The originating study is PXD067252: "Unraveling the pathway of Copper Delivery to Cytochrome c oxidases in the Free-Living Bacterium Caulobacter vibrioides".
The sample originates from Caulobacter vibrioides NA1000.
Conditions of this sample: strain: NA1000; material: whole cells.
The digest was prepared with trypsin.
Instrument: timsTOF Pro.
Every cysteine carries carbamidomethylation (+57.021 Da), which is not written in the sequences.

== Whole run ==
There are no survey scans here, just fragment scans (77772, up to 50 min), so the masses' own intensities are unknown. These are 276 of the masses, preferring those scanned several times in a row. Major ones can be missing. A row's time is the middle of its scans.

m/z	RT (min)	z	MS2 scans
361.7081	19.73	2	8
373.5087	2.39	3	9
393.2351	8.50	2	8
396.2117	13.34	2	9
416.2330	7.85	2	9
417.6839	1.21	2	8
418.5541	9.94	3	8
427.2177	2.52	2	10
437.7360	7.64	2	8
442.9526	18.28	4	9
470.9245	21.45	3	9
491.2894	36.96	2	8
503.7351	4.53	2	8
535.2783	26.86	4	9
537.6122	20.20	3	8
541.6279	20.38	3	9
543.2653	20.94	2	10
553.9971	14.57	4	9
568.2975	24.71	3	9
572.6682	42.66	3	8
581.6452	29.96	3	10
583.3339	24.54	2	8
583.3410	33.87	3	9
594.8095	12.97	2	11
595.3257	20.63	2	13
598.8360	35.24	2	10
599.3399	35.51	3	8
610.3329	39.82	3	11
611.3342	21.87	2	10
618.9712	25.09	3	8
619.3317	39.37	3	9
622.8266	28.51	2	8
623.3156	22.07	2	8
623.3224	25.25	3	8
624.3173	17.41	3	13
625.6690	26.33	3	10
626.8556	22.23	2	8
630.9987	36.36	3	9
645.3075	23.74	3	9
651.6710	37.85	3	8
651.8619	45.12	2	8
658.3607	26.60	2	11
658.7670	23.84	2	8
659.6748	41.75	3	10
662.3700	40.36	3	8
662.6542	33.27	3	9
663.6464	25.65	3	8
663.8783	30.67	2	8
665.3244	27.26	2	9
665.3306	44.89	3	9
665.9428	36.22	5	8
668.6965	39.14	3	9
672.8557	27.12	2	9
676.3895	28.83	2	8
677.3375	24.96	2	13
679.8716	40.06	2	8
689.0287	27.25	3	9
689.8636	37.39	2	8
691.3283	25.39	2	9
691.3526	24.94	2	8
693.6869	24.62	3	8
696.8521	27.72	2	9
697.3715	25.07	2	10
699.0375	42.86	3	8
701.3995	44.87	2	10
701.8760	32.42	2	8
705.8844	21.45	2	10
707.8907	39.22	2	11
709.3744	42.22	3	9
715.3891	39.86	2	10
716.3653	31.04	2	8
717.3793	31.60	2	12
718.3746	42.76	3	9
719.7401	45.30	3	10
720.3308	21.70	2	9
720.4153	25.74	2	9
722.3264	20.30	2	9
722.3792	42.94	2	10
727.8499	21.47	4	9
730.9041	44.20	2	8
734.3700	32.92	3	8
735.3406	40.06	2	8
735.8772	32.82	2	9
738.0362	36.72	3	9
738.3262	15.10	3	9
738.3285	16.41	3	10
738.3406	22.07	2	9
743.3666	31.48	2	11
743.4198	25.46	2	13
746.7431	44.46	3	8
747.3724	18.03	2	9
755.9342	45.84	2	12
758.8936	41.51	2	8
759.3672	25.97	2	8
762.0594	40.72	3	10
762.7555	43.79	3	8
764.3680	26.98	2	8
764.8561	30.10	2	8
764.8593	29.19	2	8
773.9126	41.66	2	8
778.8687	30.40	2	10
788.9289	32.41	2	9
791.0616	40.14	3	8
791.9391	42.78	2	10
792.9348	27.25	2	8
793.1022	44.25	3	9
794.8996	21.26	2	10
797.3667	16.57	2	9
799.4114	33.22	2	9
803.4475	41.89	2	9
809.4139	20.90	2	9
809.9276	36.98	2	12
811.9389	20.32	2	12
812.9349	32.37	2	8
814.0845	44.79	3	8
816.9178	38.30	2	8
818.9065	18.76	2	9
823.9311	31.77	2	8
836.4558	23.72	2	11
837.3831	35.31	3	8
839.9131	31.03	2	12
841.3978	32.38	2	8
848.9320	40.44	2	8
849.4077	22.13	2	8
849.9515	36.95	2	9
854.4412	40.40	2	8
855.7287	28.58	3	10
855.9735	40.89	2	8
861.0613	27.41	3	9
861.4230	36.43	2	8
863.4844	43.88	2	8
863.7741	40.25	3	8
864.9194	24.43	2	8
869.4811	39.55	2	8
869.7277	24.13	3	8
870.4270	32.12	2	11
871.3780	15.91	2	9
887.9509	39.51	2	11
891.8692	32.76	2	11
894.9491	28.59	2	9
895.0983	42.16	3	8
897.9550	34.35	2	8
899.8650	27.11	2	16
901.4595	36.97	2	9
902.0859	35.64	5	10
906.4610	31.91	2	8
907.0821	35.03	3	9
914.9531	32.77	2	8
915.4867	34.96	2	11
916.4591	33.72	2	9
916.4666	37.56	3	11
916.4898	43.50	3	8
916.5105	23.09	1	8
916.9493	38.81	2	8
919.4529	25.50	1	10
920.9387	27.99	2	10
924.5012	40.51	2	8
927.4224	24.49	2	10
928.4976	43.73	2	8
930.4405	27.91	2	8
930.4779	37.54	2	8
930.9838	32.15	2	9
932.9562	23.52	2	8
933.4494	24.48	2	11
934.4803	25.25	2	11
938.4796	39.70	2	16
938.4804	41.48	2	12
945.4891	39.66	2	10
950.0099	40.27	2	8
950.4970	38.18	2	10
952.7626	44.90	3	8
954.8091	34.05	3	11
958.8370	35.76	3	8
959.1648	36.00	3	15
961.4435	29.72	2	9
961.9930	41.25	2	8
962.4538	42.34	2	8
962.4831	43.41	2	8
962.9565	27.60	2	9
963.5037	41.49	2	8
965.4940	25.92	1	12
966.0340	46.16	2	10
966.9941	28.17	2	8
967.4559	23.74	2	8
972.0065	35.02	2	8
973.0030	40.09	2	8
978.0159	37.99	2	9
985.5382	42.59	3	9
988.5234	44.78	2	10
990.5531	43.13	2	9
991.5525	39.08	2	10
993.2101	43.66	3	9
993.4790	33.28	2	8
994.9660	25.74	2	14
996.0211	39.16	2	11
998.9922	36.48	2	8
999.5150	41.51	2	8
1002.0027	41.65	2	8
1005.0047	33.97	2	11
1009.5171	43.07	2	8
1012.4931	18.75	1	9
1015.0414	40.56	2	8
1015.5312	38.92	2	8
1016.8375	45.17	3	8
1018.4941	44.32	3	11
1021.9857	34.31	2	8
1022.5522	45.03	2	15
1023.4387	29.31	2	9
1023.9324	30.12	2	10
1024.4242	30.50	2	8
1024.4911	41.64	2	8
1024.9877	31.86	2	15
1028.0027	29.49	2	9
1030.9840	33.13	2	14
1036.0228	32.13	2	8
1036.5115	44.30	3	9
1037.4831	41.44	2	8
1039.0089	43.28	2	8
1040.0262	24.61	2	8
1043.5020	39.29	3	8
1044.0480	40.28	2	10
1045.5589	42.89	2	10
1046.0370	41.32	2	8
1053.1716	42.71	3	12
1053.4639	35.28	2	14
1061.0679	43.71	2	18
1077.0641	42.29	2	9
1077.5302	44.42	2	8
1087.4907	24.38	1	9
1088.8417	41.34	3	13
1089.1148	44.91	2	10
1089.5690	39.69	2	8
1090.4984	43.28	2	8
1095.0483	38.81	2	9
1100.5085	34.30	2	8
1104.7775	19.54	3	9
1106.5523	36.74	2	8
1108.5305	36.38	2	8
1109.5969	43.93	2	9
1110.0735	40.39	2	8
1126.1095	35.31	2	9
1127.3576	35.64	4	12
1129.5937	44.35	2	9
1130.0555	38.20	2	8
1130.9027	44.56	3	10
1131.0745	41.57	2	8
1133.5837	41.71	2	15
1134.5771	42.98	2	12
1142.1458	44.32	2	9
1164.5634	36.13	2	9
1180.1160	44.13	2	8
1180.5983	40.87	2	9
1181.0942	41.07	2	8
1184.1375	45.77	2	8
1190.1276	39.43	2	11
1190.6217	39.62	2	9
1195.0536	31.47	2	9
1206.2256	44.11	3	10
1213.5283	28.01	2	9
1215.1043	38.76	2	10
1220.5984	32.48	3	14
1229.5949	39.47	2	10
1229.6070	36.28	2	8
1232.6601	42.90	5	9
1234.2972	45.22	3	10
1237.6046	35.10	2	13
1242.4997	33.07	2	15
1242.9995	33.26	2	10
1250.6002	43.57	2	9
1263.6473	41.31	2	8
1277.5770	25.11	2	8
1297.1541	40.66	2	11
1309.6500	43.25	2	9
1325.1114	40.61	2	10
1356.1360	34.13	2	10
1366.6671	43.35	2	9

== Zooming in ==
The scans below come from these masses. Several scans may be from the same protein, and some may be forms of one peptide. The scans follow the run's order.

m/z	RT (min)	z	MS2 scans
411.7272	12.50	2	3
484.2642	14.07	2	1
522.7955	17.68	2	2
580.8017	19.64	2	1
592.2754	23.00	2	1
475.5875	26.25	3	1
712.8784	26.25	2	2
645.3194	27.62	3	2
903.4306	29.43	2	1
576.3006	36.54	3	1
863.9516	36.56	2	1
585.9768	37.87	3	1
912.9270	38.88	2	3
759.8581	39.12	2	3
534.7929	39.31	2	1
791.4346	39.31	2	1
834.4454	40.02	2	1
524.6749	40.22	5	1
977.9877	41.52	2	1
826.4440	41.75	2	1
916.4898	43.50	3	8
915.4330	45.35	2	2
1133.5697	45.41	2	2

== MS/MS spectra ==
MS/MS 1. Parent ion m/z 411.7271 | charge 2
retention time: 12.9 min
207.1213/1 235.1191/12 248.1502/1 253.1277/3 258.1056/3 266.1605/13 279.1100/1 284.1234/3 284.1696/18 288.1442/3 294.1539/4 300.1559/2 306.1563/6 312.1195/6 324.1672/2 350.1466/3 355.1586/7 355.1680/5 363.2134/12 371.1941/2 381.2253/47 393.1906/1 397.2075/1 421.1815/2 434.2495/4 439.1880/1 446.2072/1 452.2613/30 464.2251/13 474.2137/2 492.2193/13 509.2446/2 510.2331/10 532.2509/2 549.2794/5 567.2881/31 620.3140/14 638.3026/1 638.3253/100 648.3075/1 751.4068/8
Interpretation: ALADAPHK
Reliability: 0.99
Lower-ranked matches: none
Protein: N-succinylglutamate 5-semialdehyde dehydrogenase 1 (astD1, Q9AAL5)
Marked peaks: internal PH 235.1191 | y2-H2O 266.1605 | internal DAP 284.1234 | y2 284.1696 | internal LAD 300.1559 | internal APH 306.1563 | internal ADAP 355.1586 | y3-H2O 363.2134 | b4 371.1941 | y3 381.2253 | internal DAPH 421.1815 | y4-H2O 434.2495 | y4 452.2613 | y5-H2O 549.2794 | y5 567.2881 | y6-H2O 620.3140 | y6 638.3253 | y7 751.4068

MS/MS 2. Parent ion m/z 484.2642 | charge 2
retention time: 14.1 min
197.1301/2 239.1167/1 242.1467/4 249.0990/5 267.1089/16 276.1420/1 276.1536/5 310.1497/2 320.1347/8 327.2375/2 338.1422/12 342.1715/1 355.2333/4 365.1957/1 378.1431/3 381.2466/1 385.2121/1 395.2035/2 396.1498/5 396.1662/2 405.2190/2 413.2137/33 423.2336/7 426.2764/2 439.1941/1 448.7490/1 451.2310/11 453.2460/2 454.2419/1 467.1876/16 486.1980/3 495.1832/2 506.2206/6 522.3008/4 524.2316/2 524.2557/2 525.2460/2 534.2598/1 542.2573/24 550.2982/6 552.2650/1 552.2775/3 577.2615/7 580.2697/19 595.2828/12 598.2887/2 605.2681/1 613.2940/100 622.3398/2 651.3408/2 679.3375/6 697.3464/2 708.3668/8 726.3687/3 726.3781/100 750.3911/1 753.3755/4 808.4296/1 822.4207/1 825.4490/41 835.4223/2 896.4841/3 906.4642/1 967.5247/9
Interpretation: AAVLAEHEK
Reliability: 0.99
Lower-ranked matches: none
Protein: site-specific DNA-methyltransferase (adenine-specific) (CCNA_00656, A0A0H3C6A9)
Marked peaks: b3 242.1467 | internal EH-H2O 249.0990 | internal EH 267.1089 | y2 276.1536 | a4 327.2375 | b4 355.2333 | internal EHE-H2O 378.1431 | y3-H2O 395.2035 | internal EHE 396.1498 | y3 413.2137 | b5 426.2764 | y8 2+ 448.7490 | internal LAEH 451.2310 | internal AEHE 467.1876 | y4 542.2573 | y5-H2O 595.2828 | y5 613.2940 | y6-H2O 708.3668 | y6 726.3781 | y7-NH3 808.4296 | y7 825.4490 | y8 896.4841 | p 967.5247

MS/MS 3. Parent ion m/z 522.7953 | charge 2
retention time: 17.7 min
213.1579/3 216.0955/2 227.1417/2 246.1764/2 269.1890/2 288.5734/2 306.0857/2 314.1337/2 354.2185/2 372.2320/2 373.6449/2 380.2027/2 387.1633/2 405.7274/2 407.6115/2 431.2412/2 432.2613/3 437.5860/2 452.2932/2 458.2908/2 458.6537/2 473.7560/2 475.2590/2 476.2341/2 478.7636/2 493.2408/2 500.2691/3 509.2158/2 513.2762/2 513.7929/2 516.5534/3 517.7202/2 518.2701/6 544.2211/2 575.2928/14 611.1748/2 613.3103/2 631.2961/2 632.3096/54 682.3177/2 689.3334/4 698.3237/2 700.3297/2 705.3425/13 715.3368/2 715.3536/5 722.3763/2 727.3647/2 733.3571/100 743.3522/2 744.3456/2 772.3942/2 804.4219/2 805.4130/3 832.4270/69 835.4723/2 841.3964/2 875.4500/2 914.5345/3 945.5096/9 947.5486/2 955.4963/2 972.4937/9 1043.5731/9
Interpretation: VLVTGGSQGAR
Reliability: 0.99
Lower-ranked matches: none
Protein: UDP-N-acetylglucosamine--N-acetylmuramyl-(pentapeptide) pyrophosphoryl-undecaprenol N-acetylglucosamine transferase (murG, B8H091)
Marked peaks: b2 213.1579 | internal SQ 216.0955 | y4 431.2412 | b5-H2O 452.2932 | p-H2O 2+ 513.7929 | y5 518.2701 | y6 575.2928 | y7 632.3096 | y8-H2O 715.3536 | y8 733.3571 | y9 832.4270 | y10 945.5096

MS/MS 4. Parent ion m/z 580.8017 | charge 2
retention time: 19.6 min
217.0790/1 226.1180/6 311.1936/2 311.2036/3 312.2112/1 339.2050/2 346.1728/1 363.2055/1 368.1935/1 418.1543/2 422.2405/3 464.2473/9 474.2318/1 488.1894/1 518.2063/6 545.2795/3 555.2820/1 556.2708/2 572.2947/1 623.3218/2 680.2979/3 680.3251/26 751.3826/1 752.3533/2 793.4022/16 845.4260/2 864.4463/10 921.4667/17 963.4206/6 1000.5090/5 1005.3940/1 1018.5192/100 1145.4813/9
Interpretation: AAPGALTDTSTR
Reliability: 0.99
Lower-ranked matches: none
Protein: tRNA 2-methylthioadenosine synthase-like protein (CCNA_03798, A0A0H3CEE4)
Marked peaks: internal APG 226.1180 | internal PGAL 339.2050 | y3-NH3 346.1728 | y3 363.2055 | b5 368.1935 | y4 464.2473 | y11 2+ 545.2795 | internal PGALTD 555.2820 | p-NH3 2+ 572.2947 | y6 680.3251 | y7 793.4022 | y8 864.4463 | y9 921.4667 | y10-H2O 1000.5090 | y10 1018.5192

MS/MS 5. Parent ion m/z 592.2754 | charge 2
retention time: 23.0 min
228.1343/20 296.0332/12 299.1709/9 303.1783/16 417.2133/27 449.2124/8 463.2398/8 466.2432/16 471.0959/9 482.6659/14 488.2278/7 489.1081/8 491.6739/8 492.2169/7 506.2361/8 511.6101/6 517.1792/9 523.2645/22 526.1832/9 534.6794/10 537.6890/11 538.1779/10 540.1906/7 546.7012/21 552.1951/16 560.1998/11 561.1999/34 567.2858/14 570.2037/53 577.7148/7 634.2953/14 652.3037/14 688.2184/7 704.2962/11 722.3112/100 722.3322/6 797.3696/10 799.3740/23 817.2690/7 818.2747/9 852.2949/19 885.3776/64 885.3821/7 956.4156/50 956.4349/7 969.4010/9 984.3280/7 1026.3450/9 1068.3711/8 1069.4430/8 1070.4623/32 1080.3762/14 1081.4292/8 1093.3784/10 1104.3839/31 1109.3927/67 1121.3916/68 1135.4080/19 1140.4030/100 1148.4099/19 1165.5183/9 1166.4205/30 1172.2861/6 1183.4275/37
Interpretation: LNAYESEAMR
Reliability: 0.99
Lower-ranked matches: none
Protein: tRNA 2-methylthioadenosine synthase-like protein (CCNA_03798, A0A0H3CEE4)
Marked peaks: b2 228.1343 | b3 299.1709 | y4-H2O 488.2278 | y4 506.2361 | y6-H2O 704.2962 | y6 722.3112 | y7 885.3776 | y8 956.4156 | y9 1070.4623

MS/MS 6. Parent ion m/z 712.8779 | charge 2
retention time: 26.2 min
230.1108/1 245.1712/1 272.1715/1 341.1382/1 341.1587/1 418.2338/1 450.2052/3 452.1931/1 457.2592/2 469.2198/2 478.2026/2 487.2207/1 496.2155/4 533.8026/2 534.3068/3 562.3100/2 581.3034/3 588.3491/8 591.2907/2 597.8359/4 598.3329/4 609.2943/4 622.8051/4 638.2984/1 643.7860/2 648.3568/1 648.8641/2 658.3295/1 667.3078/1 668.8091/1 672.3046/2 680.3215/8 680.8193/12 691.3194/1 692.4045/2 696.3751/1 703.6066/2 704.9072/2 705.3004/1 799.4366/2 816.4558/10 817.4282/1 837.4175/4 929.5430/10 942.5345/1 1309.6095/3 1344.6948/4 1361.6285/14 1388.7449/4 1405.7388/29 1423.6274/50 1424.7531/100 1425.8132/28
Interpretation: ETAGHLIDGLKDR
Reliability: 0.99
Lower-ranked matches: none
Protein: tRNA 2-methylthioadenosine synthase-like protein (CCNA_03798, A0A0H3CEE4)
Marked peaks: y3 418.2338 | b5-H2O 478.2026 | b5 496.2155 | y9 2+ 533.8026 | y10 2+ 562.3100 | a6 581.3034 | y5 588.3491 | b6-H2O 591.2907 | y11 2+ 597.8359 | y11 2+ iso1 598.3329 | b6 609.2943 | y12 2+ 648.3568 | y12 2+ iso1 648.8641 | y7-NH3 799.4366 | y7 816.4558 | b8 837.4175 | y8 929.5430 | p 1424.7531

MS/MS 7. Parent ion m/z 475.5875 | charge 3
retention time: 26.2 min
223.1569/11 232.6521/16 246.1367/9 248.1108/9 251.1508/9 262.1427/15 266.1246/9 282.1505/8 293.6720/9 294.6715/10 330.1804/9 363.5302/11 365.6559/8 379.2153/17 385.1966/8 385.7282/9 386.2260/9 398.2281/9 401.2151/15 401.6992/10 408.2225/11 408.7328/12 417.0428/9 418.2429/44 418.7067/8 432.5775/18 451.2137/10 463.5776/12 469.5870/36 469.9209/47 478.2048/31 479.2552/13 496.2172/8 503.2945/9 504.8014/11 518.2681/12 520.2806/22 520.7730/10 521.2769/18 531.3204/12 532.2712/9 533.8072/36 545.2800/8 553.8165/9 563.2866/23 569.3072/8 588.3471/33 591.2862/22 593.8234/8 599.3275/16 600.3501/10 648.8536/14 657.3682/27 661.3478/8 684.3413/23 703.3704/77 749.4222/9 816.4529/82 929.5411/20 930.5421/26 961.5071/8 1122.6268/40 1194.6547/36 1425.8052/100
Same neutral mass as scan 6, at another charge and at about the same time. Recurring here: scan 6's b5, y3, y5, y7, y8 and y9 2+.
Interpretation: ETAGHLIDGLKDR
Reliability: 0.99
Lower-ranked matches: none
Protein: tRNA 2-methylthioadenosine synthase-like protein (CCNA_03798, A0A0H3CEE4)
Marked peaks: internal HL-CO 223.1569 | internal HL 251.1508 | internal AGH 266.1246 | y5 2+ 294.6715 | y3-NH3 401.2151 | y7 2+ 408.7328 | y3 418.2429 | p-H2O 3+ 469.5870 | p-NH3 3+ 469.9209 | b5-H2O 478.2048 | b5 496.2172 | y4 531.3204 | y9 2+ 533.8072 | y5 588.3471 | b6-H2O 591.2862 | y6 703.3704 | y7 816.4529 | y8 929.5411 | y11 1194.6547

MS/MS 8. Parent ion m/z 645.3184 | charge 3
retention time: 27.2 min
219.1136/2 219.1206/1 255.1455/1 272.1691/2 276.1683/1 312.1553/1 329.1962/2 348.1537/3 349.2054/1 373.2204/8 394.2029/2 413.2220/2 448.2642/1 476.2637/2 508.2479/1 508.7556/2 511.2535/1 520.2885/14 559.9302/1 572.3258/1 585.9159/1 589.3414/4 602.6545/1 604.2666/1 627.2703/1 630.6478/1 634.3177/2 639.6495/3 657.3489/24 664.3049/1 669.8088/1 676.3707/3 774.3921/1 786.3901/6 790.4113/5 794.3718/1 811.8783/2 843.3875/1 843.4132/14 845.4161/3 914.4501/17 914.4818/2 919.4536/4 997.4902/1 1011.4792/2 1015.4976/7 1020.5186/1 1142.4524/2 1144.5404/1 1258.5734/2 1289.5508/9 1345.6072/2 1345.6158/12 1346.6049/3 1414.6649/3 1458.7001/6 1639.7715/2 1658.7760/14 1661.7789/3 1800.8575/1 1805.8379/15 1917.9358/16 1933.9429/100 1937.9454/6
Interpretation: KFAELSNETAGEHFTPR
Reliability: 0.99
Lower-ranked matches: none
Protein: site-specific DNA-methyltransferase (adenine-specific) (CCNA_00656, A0A0H3C6A9)
Marked peaks: internal FA 219.1136 | y2-NH3 255.1455 | y2 272.1691 | b2 276.1683 | b3-H2O 329.1962 | internal FAE 348.1537 | y3 373.2204 | y9 2+ 508.2479 | y4 520.2885 | b5 589.3414 | p-NH3 3+ 639.6495 | y5 657.3489 | y12-H2O 2+ 664.3049 | b6 676.3707 | y6 786.3901 | b7 790.4113 | y14 2+ 794.3718 | y7 843.4132 | y8 914.4501 | b8 919.4536 | y9-H2O 997.4902 | y9 1015.4976 | y10 1144.5404 | y11 1258.5734 | y12 1345.6158 | b13 1414.6649 | y13 1458.7001 | y15 1658.7760 | y16 1805.8379 | p 1933.9429

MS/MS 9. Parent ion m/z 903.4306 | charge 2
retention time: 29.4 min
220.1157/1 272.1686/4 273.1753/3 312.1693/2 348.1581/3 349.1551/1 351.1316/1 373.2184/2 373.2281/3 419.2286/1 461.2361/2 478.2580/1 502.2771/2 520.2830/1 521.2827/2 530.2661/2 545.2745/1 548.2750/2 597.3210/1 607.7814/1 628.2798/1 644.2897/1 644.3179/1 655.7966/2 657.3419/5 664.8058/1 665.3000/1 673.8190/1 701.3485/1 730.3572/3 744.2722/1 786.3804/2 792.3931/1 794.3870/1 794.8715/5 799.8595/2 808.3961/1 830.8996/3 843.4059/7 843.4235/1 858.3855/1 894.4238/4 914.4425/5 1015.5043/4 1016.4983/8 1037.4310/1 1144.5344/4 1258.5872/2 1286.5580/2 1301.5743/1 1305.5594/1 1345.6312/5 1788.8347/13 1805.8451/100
Relative to scan 8, the neutral mass is about 128.09 Da lighter. Recurring here: that scan's y6, y7, y8, y9, y10, y11, y12 and y14 2+. Shifted by that mass: that scan's b6 to 548.2750 (b5 here), b13 to 1286.5580 (b12 here).
Interpretation: FAELSNETAGEHFTPR
Reliability: 0.99
Lower-ranked matches: none
Protein: site-specific DNA-methyltransferase (adenine-specific) (CCNA_00656, A0A0H3C6A9)
Marked peaks: y2 272.1686 | b3 348.1581 | y3 373.2184 | b4 461.2361 | y4-H2O 502.2771 | y4 520.2830 | b5-H2O 530.2661 | b5 548.2750 | y5 657.3419 | y12-NH3 2+ 664.8058 | y6 786.3804 | y14 2+ 794.3870 | y7 843.4059 | p-H2O 2+ 894.4238 | y8 914.4425 | y9 1015.5043 | y10 1144.5344 | y11 1258.5872 | b12 1286.5580 | y12 1345.6312 | p 1805.8451

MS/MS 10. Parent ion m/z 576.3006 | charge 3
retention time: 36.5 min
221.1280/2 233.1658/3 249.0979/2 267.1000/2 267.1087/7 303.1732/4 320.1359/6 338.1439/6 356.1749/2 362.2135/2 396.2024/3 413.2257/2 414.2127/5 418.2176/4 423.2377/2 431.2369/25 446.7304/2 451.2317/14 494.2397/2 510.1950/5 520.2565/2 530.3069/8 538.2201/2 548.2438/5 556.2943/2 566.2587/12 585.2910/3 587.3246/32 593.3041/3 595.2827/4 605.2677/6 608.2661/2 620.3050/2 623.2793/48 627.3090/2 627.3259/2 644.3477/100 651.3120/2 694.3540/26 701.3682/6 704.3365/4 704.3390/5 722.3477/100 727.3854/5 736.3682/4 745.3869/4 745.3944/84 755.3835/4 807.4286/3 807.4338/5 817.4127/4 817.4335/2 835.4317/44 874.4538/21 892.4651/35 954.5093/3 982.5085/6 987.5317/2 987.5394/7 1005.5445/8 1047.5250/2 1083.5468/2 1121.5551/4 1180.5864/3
Interpretation: HEALDGVLFTGGVQAGR
Reliability: 0.99
Lower-ranked matches: none
Protein: N-succinylglutamate 5-semialdehyde dehydrogenase 1 (astD1, Q9AAL5)
Marked peaks: b2-H2O 249.0979 | b2 267.1087 | y3 303.1732 | b3-H2O 320.1359 | b3 338.1439 | y4-H2O 413.2257 | y4-NH3 414.2127 | b8 2+ 418.2176 | a4 423.2377 | y4 431.2369 | y9 2+ 446.7304 | b4 451.2317 | y5 530.3069 | b5-H2O 548.2438 | b5 566.2587 | y6 587.3246 | a6 595.2827 | b6-H2O 605.2677 | b6 623.2793 | y7-NH3 627.3259 | y7 644.3477 | a7 694.3540 | b7-H2O 704.3365 | b14-NH3 2+ 704.3390 | b7 722.3477 | y8-H2O 727.3854 | y8 745.3944 | a8 807.4338 | b8-H2O 817.4127 | b8 835.4317 | y9-H2O 874.4538 | y9 892.4651 | a9 954.5093 | b9 982.5085 | y10-H2O 987.5394 | y10 1005.5445 | b10 1083.5468

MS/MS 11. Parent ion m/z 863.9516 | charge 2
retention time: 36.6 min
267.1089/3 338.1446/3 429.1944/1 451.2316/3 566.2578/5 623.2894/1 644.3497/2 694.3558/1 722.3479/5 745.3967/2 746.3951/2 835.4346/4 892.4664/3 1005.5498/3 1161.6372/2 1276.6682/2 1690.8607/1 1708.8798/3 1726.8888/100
Same neutral mass as scan 10, in a different charge state and at about the same time. Shared peaks include that scan's b4, b5, b7, b8, y7, y8, y9 and y10.
Interpretation: HEALDGVLFTGGVQAGR
Reliability: 0.99
Lower-ranked matches: none
Protein: N-succinylglutamate 5-semialdehyde dehydrogenase 1 (astD1, Q9AAL5)
Marked peaks: b2 267.1089 | b3 338.1446 | b4 451.2316 | b5 566.2578 | y7 644.3497 | a7 694.3558 | b7 722.3479 | y8 745.3967 | b8 835.4346 | y9 892.4664 | y10 1005.5498 | y12 1161.6372 | y13 1276.6682 | p 1726.8888

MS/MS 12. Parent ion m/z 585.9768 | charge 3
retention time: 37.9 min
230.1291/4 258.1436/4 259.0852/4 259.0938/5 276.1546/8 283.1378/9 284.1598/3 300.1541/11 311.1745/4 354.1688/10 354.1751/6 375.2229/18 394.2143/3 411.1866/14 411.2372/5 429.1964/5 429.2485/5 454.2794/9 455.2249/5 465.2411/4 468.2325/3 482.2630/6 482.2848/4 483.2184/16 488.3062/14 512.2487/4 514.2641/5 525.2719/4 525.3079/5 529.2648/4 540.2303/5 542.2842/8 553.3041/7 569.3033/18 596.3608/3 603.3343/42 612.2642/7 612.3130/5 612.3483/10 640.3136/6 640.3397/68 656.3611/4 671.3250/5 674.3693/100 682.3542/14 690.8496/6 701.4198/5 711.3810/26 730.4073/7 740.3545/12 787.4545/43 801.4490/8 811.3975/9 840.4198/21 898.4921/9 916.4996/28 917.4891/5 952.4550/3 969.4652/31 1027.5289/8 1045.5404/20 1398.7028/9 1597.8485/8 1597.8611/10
Interpretation: SAAKPNAAEELADLVEK
Reliability: 0.99
Lower-ranked matches: none
Protein: UDP-N-acetylglucosamine--N-acetylmuramyl-(pentapeptide) pyrophosphoryl-undecaprenol N-acetylglucosamine transferase (murG, B8H091)
Marked peaks: y2-H2O 258.1436 | internal EE 259.0938 | y2 276.1546 | internal PNA 283.1378 | internal LAD 300.1541 | internal PNAA 354.1751 | y3 375.2229 | internal AKPN 411.2372 | internal ELAD 429.1964 | internal PNAAE 483.2184 | y4 488.3062 | y9-H2O 2+ 514.2641 | b6 569.3033 | y5 603.3343 | internal PNAAEE 612.2642 | a7 612.3483 | b7 640.3397 | y6-H2O 656.3611 | y6 674.3693 | y13-H2O 2+ 690.8496 | b8 711.3810 | y7 787.4545 | b9 840.4198 | y8-H2O 898.4921 | y8 916.4996 | b10 969.4652 | y9-H2O 1027.5289 | y9 1045.5404 | y13 1398.7028 | y15 1597.8485

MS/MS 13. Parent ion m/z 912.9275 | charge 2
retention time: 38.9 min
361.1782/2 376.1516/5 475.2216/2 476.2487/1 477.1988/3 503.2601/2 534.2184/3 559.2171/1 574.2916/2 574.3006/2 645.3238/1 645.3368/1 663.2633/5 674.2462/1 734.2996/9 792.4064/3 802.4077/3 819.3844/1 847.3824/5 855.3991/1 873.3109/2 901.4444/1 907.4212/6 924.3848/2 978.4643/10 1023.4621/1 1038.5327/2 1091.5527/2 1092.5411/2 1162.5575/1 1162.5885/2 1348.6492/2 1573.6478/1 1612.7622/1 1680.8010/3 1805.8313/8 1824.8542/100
Interpretation: DPYTGEAIADFAVNDAR
Reliability: 0.99
Lower-ranked matches: none
Protein: N-succinylglutamate 5-semialdehyde dehydrogenase 1 (astD1, Q9AAL5)
Marked peaks: y3 361.1782 | b3 376.1516 | y4 475.2216 | b4 477.1988 | b5 534.2184 | y5 574.2916 | y6 645.3368 | b6 663.2633 | b7 734.2996 | y7 792.4064 | a8 819.3844 | b8 847.3824 | y16 2+ 855.3991 | y8 907.4212 | y9 978.4643 | y10 1091.5527 | y11 1162.5885 | y13 1348.6492 | y15 1612.7622

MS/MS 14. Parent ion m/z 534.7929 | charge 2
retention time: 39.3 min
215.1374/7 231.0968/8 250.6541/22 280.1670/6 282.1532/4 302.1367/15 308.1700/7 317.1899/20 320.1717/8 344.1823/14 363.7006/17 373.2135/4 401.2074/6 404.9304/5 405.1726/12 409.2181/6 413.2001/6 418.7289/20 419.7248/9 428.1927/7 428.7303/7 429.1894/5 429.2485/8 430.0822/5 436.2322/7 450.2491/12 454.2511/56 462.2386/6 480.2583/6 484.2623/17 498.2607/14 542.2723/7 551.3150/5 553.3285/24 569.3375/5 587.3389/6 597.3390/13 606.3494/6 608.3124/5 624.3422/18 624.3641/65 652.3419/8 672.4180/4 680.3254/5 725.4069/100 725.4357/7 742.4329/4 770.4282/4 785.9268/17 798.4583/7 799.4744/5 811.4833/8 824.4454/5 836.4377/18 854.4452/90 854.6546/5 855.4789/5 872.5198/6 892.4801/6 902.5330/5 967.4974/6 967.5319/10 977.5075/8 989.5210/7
Interpretation: TLETAVHAAR
Reliability: 0.99
Lower-ranked matches: none
Protein: Host cell attachment protein (CCNA_02604, A0A0H3CAZ2)
Marked peaks: b2 215.1374 | internal ET 231.0968 | internal ETA 302.1367 | internal AVH 308.1700 | y3 317.1899 | b3 344.1823 | internal TAVH 409.2181 | y8-H2O 2+ 418.7289 | y4 454.2511 | y9 2+ 484.2623 | b5-H2O 498.2607 | y5 553.3285 | y6 624.3641 | y7 725.4069 | y8-H2O 836.4377 | y8 854.4452 | y9 967.5319

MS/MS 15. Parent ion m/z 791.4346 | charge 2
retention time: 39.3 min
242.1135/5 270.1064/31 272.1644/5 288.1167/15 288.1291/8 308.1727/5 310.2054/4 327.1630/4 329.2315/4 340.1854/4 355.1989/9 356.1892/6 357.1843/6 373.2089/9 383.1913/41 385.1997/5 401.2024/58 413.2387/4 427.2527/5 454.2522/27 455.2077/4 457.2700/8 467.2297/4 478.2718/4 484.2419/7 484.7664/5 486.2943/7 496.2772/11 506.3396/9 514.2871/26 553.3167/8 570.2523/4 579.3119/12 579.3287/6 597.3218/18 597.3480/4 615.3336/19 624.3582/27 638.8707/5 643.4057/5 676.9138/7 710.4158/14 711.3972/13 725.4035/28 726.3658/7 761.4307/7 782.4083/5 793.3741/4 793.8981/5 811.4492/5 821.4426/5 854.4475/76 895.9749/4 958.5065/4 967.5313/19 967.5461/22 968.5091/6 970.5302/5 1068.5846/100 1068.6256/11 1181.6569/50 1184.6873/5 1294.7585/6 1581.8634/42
Against scan 14, this peptide measures about 513.28 Da heavier. Shared peaks include that scan's y4, y5, y6, y7, y8 and y9.
Interpretation: DATIITLETAVHAAR
Reliability: 0.99
Lower-ranked matches: none
Protein: Host cell attachment protein (CCNA_02604, A0A0H3CAZ2)
Marked peaks: b3-H2O 270.1064 | b3 288.1167 | internal AVH 308.1727 | a4 373.2089 | b4-H2O 383.1913 | b4 401.2024 | y4 454.2522 | a5 486.2943 | b5-H2O 496.2772 | b5 514.2871 | y5 553.3167 | b6-H2O 597.3218 | b6 615.3336 | y6 624.3582 | y12-H2O 2+ 638.8707 | y7 725.4035 | y8 854.4475 | b9 958.5065 | y9 967.5313 | y10 1068.5846 | y11 1181.6569 | y12 1294.7585 | p 1581.8634

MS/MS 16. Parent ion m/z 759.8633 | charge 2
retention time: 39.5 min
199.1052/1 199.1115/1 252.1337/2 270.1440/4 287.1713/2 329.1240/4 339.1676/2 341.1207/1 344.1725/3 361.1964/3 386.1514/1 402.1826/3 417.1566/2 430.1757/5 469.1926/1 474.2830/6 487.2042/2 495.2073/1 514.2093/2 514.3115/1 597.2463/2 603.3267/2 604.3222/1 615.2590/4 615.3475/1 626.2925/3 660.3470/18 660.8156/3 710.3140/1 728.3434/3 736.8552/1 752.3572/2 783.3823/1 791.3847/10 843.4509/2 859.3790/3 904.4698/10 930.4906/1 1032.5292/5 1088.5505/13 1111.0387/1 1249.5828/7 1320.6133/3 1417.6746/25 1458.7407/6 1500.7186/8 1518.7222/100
Interpretation: TPACGQLMGELWR
Reliability: 0.99
Lower-ranked matches: none
Protein: N-succinylglutamate 5-semialdehyde dehydrogenase 1 (astD1, Q9AAL5)
Marked peaks: b2 199.1052 | b3-H2O 252.1337 | b3 270.1440 | y2-NH3 344.1725 | y2 361.1964 | internal PACG 386.1514 | a4 402.1826 | internal ACGQ 417.1566 | b4 430.1757 | b5-H2O 469.1926 | y3 474.2830 | b5 487.2042 | internal PACGQ 514.2093 | b6-H2O 597.2463 | y4 603.3267 | b6 615.2590 | y5 660.3470 | y11 2+ 660.8156 | b7 728.3434 | y6 791.3847 | b8 859.3790 | y7 904.4698 | y8 1032.5292 | y10 1249.5828 | y11 1320.6133 | y12 1417.6746 | p 1518.7222

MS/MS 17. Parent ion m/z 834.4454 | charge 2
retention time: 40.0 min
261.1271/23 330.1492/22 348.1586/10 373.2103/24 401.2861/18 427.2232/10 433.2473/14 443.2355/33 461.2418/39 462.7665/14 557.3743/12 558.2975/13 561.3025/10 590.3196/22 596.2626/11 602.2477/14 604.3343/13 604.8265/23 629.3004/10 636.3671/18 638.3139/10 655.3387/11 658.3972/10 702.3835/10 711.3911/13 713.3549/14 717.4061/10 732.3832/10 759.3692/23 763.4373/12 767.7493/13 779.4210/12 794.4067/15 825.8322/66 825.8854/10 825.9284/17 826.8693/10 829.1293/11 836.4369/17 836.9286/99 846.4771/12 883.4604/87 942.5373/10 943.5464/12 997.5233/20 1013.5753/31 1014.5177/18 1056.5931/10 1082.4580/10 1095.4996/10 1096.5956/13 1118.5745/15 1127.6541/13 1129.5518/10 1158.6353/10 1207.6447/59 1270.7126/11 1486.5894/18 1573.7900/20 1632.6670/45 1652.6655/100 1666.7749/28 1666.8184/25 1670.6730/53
Interpretation: M[Oxidation]LSLPLNPENTGLPR
Reliability: 0.90
Lower-ranked matches: none
Protein: Octanoyltransferase (lipB, A0A0H3C8M0)
Marked peaks: b2 261.1271 | b3-H2O 330.1492 | b3 348.1586 | a4 433.2473 | b4-H2O 443.2355 | b4 461.2418 | b5 558.2975 | y11 2+ 604.3343 | p-NH3 2+ 825.9284 | y8 883.4604 | y9 997.5233 | y11 1207.6447

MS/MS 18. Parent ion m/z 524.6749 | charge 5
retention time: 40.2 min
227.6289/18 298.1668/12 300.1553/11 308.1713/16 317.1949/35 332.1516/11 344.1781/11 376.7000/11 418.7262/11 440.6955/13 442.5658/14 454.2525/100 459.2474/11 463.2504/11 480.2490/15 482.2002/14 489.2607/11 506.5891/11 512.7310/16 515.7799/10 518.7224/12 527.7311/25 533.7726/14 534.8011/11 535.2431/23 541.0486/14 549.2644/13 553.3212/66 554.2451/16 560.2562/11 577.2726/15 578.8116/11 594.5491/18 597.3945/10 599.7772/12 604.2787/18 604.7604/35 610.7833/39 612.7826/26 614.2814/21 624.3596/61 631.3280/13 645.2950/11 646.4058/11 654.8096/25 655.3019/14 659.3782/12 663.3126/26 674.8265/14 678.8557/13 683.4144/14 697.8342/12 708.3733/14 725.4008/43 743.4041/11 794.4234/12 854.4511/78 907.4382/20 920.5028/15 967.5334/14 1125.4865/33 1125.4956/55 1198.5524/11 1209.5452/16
Compared with scan 15, this peptide measures about 1037.48 Da heavier. Recurring here: scan 15's y4, y5, y6, y7, y8 and y9.
Interpretation: VTGSDAHDRVDATIITLETAVHAAR
Reliability: 0.90
Lower-ranked matches: none
Protein: Host cell attachment protein (CCNA_02604, A0A0H3CAZ2)
Marked peaks: y4 2+ 227.6289 | internal AVH 308.1713 | y3 317.1949 | y8-H2O 2+ 418.7262 | y4 454.2525 | y10 2+ 534.8011 | y5 553.3212 | b11 2+ 577.2726 | b12-NH3 2+ 604.2787 | b12 2+ 612.7826 | y6 624.3596 | b13 2+ 663.3126 | y7-NH3 708.3733 | y7 725.4008 | y8 854.4511 | y9 967.5334

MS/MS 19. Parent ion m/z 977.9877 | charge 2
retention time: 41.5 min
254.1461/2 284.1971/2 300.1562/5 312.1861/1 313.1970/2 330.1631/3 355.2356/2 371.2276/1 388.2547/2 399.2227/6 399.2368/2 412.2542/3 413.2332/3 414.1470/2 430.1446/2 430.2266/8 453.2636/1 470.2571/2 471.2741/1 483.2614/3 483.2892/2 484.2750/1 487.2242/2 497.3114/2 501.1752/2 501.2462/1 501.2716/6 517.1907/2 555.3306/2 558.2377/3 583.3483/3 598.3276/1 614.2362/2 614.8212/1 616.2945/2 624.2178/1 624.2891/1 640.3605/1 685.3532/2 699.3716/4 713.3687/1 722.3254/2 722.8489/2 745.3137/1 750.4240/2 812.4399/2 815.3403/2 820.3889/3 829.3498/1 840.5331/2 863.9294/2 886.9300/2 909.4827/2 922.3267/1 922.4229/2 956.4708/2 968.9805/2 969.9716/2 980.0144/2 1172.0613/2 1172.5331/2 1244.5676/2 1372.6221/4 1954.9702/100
Interpretation: DLAVLAGATWHGFDAPGEK
Reliability: 0.99
Lower-ranked matches: none
Protein: Capsular polysaccharide biosynthesis protein (CCNA_00668, A0A0H3C7I7)
Marked peaks: internal LAV 284.1971 | b3 300.1562 | internal AVLA 355.2356 | a4 371.2276 | b4 399.2227 | y4 430.2266 | y5-H2O 483.2614 | y5 501.2716 | b6 583.3483 | y6 616.2945 | b7 640.3605 | y14 2+ 722.3254 | b9 812.4399 | y8 820.3889 | y17 2+ 863.9294 | p-H2O 2+ 968.9805 | y11 1244.5676 | y13 1372.6221 | p 1954.9702

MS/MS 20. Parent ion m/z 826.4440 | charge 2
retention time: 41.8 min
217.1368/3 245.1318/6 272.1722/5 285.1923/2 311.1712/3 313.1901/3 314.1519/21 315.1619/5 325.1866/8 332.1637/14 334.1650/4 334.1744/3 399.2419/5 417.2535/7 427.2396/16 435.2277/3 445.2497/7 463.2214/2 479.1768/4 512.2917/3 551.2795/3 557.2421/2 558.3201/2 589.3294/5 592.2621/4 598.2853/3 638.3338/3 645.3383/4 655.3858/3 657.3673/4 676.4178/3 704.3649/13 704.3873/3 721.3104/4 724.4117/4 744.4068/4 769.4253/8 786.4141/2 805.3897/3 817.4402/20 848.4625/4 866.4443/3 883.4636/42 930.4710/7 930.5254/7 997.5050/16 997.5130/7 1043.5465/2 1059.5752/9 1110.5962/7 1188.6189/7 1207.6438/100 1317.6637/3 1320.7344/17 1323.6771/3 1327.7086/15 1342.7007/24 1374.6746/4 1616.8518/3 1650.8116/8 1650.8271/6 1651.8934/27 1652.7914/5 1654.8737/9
Against scan 17, this peptide measures about 16.00 Da lighter. Recurring here: scan 17's y8, y9 and y11. Moved by the same mass: scan 17's b2 to 245.1318, b3 to 332.1637, b4 to 445.2497.
Interpretation: MLSLPLNPENTGLPR
Reliability: 0.99
Lower-ranked matches: none
Protein: Octanoyltransferase (lipB, A0A0H3C8M0)
Marked peaks: a2 217.1368 | b2 245.1318 | y2 272.1722 | b3-H2O 314.1519 | internal PLN 325.1866 | b3 332.1637 | a4 417.2535 | b4-H2O 427.2396 | b4 445.2497 | internal PLNPE 551.2795 | b6 655.3858 | y6 657.3673 | y13 2+ 704.3873 | b7 769.4253 | y7 786.4141 | p-H2O 2+ 817.4402 | b8-H2O 848.4625 | y8-NH3 866.4443 | y8 883.4636 | y9 997.5050 | y10 1110.5962 | y11 1207.6438 | y12 1320.7344 | p 1651.8934
Looks chimeric with: LYGEEEIIDELATR/2 at m/z 825.91, with b3 334.1744 | b4 463.2214 | y5 589.3294 | b5 592.2621 | y8 930.5254 | y9 1059.5752 | y10 1188.6189 | y12 1374.6746

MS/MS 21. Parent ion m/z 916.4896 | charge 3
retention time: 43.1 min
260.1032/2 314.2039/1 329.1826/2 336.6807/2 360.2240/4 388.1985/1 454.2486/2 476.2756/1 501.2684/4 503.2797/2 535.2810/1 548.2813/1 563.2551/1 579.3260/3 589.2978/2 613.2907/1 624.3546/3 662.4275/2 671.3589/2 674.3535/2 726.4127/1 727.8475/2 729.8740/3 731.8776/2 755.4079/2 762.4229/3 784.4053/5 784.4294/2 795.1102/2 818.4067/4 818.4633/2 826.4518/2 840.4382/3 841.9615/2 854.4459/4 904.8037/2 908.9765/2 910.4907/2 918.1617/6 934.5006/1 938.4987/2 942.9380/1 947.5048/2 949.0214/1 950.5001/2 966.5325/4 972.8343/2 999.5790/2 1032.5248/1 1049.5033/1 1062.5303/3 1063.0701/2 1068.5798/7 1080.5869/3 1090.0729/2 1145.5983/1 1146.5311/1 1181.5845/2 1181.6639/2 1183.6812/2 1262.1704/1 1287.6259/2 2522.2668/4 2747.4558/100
Compared with scan 18, the neutral mass is about 128.11 Da heavier. Recurring here: scan 18's y4, y6 and y8.
Interpretation: KVTGSDAHDRVDATIITLETAVHAAR
Reliability: 0.60
Lower-ranked matches: other [0.40]
Protein: Host cell attachment protein (CCNA_02604, A0A0H3CAZ2), if the peptide is right
Marked peaks: y4 454.2486 | y6 624.3546 | b16 2+ 840.4382 | y8 854.4459 | p-H2O 3+ 910.4907 | b18-H2O 2+ 938.4987 | b18 2+ 947.5048 | y9-NH3 950.5001 | b10-H2O 1049.5033 | y10 1068.5798 | y20 2+ 1080.5869 | y11 1181.6639 | p 2747.4558

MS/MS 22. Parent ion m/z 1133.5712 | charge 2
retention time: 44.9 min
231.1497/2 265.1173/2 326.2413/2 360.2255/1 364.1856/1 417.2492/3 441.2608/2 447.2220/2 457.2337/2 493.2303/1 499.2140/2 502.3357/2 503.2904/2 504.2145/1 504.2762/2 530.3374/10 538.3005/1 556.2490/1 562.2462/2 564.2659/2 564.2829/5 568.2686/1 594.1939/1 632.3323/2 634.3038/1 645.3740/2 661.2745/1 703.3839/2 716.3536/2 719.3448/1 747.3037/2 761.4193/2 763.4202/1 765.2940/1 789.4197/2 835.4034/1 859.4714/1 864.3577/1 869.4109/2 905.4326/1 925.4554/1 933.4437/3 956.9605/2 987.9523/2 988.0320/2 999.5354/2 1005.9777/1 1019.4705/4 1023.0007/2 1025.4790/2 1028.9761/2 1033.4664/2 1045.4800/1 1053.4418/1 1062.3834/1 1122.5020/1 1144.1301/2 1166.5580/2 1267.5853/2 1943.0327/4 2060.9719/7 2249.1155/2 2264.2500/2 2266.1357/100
Interpretation: FGIVLN[Deamidated]GSPLFTGGAGSGESEIR
Reliability: 0.60
Lower-ranked matches: other [0.40]
Protein: site-specific DNA-methyltransferase (adenine-specific) (CCNA_00656, A0A0H3C6A9), if the peptide is right
Marked peaks: b4 417.2492 | a5 502.3357 | y4 504.2762 | b5 530.3374 | y13 2+ 634.3038 | a8 761.4193 | b8 789.4197 | y9 905.4326 | y19 2+ 925.4554 | b10 999.5354 | y11 1019.4705 | y21-NH3 2+ 1023.0007 | y13 1267.5853 | p 2266.1357

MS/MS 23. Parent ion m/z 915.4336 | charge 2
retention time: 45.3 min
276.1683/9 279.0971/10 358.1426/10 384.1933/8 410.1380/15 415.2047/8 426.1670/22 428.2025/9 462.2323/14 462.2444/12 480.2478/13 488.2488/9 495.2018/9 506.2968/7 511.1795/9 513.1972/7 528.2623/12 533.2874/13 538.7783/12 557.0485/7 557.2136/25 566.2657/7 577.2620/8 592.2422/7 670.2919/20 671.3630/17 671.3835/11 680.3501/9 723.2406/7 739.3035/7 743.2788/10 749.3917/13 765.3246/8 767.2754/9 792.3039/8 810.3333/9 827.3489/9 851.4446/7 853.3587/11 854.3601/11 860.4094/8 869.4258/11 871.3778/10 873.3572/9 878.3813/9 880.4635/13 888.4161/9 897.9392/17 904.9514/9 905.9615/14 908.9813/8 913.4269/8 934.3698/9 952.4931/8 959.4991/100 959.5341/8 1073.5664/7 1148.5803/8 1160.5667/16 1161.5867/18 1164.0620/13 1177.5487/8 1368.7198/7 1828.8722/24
Interpretation: FDYMLSNPPFGVEWK
Reliability: 0.90
Lower-ranked matches: none
Protein: site-specific DNA-methyltransferase (adenine-specific) (CCNA_00656, A0A0H3C6A9)
Marked peaks: internal DYM 410.1380 | b3 426.1670 | y3 462.2323 | y8 2+ 480.2478 | y9-H2O 2+ 528.2623 | b4 557.2136 | b5 670.2919 | b6-H2O 739.3035 | b7-H2O 853.3587 | b7-H2O iso1 854.3601 | b7 871.3778 | y8 959.4991 | y10 1160.5667
Looks chimeric with: GESTSTNSIASIFAWTR/2 at m/z 914.45, with y2 276.1683 | y3 462.2444 | y4 533.2874 | y5 680.3501 | y7 880.4635

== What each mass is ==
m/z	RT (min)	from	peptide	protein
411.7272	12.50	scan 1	ALADAPHK	astD1
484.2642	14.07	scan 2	AAVLAEHEK	site-specific DNA-methyltransferase (adenine-specific) (A0A0H3C6A9)
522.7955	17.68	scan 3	VLVTGGSQGAR	murG
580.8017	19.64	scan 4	AAPGALTDTSTR	tRNA 2-methylthioadenosine synthase-like protein (A0A0H3CEE4)
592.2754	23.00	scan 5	LNAYESEAMR	tRNA 2-methylthioadenosine synthase-like protein (A0A0H3CEE4)
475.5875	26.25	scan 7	ETAGHLIDGLKDR	tRNA 2-methylthioadenosine synthase-like protein (A0A0H3CEE4)
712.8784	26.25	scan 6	ETAGHLIDGLKDR	tRNA 2-methylthioadenosine synthase-like protein (A0A0H3CEE4)
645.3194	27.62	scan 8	KFAELSNETAGEHFTPR	site-specific DNA-methyltransferase (adenine-specific) (A0A0H3C6A9)
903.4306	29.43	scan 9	FAELSNETAGEHFTPR	site-specific DNA-methyltransferase (adenine-specific) (A0A0H3C6A9)
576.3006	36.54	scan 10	HEALDGVLFTGGVQAGR	astD1
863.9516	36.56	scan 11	HEALDGVLFTGGVQAGR	astD1
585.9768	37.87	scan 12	SAAKPNAAEELADLVEK	murG
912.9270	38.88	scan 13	DPYTGEAIADFAVNDAR	astD1
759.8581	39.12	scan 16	TPACGQLMGELWR	astD1
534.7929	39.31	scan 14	TLETAVHAAR	Host cell attachment protein (A0A0H3CAZ2)
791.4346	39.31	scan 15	DATIITLETAVHAAR	Host cell attachment protein (A0A0H3CAZ2)
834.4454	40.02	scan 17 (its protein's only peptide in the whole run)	M[Oxidation]LSLPLNPENTGLPR	lipB (rests on one peptide)
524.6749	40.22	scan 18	VTGSDAHDRVDATIITLETAVHAAR	Host cell attachment protein (A0A0H3CAZ2)
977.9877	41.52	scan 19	DLAVLAGATWHGFDAPGEK	Capsular polysaccharide biosynthesis protein (A0A0H3C7I7)
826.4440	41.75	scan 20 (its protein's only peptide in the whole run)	MLSLPLNPENTGLPR	lipB (rests on one peptide)
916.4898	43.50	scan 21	KVTGSDAHDRVDATIITLETAVHAAR (uncertain)	Host cell attachment protein (A0A0H3CAZ2), if the peptide is right
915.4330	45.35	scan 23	FDYMLSNPPFGVEWK	site-specific DNA-methyltransferase (adenine-specific) (A0A0H3C6A9)
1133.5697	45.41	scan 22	FGIVLN[Deamidated]GSPLFTGGAGSGESEIR (uncertain)	site-specific DNA-methyltransferase (adenine-specific) (A0A0H3C6A9), if the peptide is right

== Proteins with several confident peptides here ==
- Scans 1, 10, 11, 13 and 16: 4 peptides of N-succinylglutamate 5-semialdehyde dehydrogenase 1 (astD1, Q9AAL5). These scans cover residues 10-26, 162-174, 199-215 and 220-227 of its 472 residues.
- Scans 2, 8, 9 and 23: 4 peptides of site-specific DNA-methyltransferase (adenine-specific) (CCNA_00656, A0A0H3C6A9). These scans cover residues 48-56, 163-179 and 278-292 of its 611 residues. Scan 22 may belong here too.
- Scans 3 and 12: 2 peptides of UDP-N-acetylglucosamine--N-acetylmuramyl-(pentapeptide) pyrophosphoryl-undecaprenol N-acetylglucosamine transferase (murG, B8H091). These scans cover residues 186-196 and 342-358 of its 361 residues.
- Scans 4, 5, 6 and 7: 3 peptides of tRNA 2-methylthioadenosine synthase-like protein (CCNA_03798, A0A0H3CEE4). These scans cover residues 42-51, 124-135 and 146-158 of its 443 residues.
- Scans 14, 15 and 18: 3 peptides of Host cell attachment protein (CCNA_02604, A0A0H3CAZ2). These scans cover residues 109-133 of its 138 residues. Scan 21 may belong here too.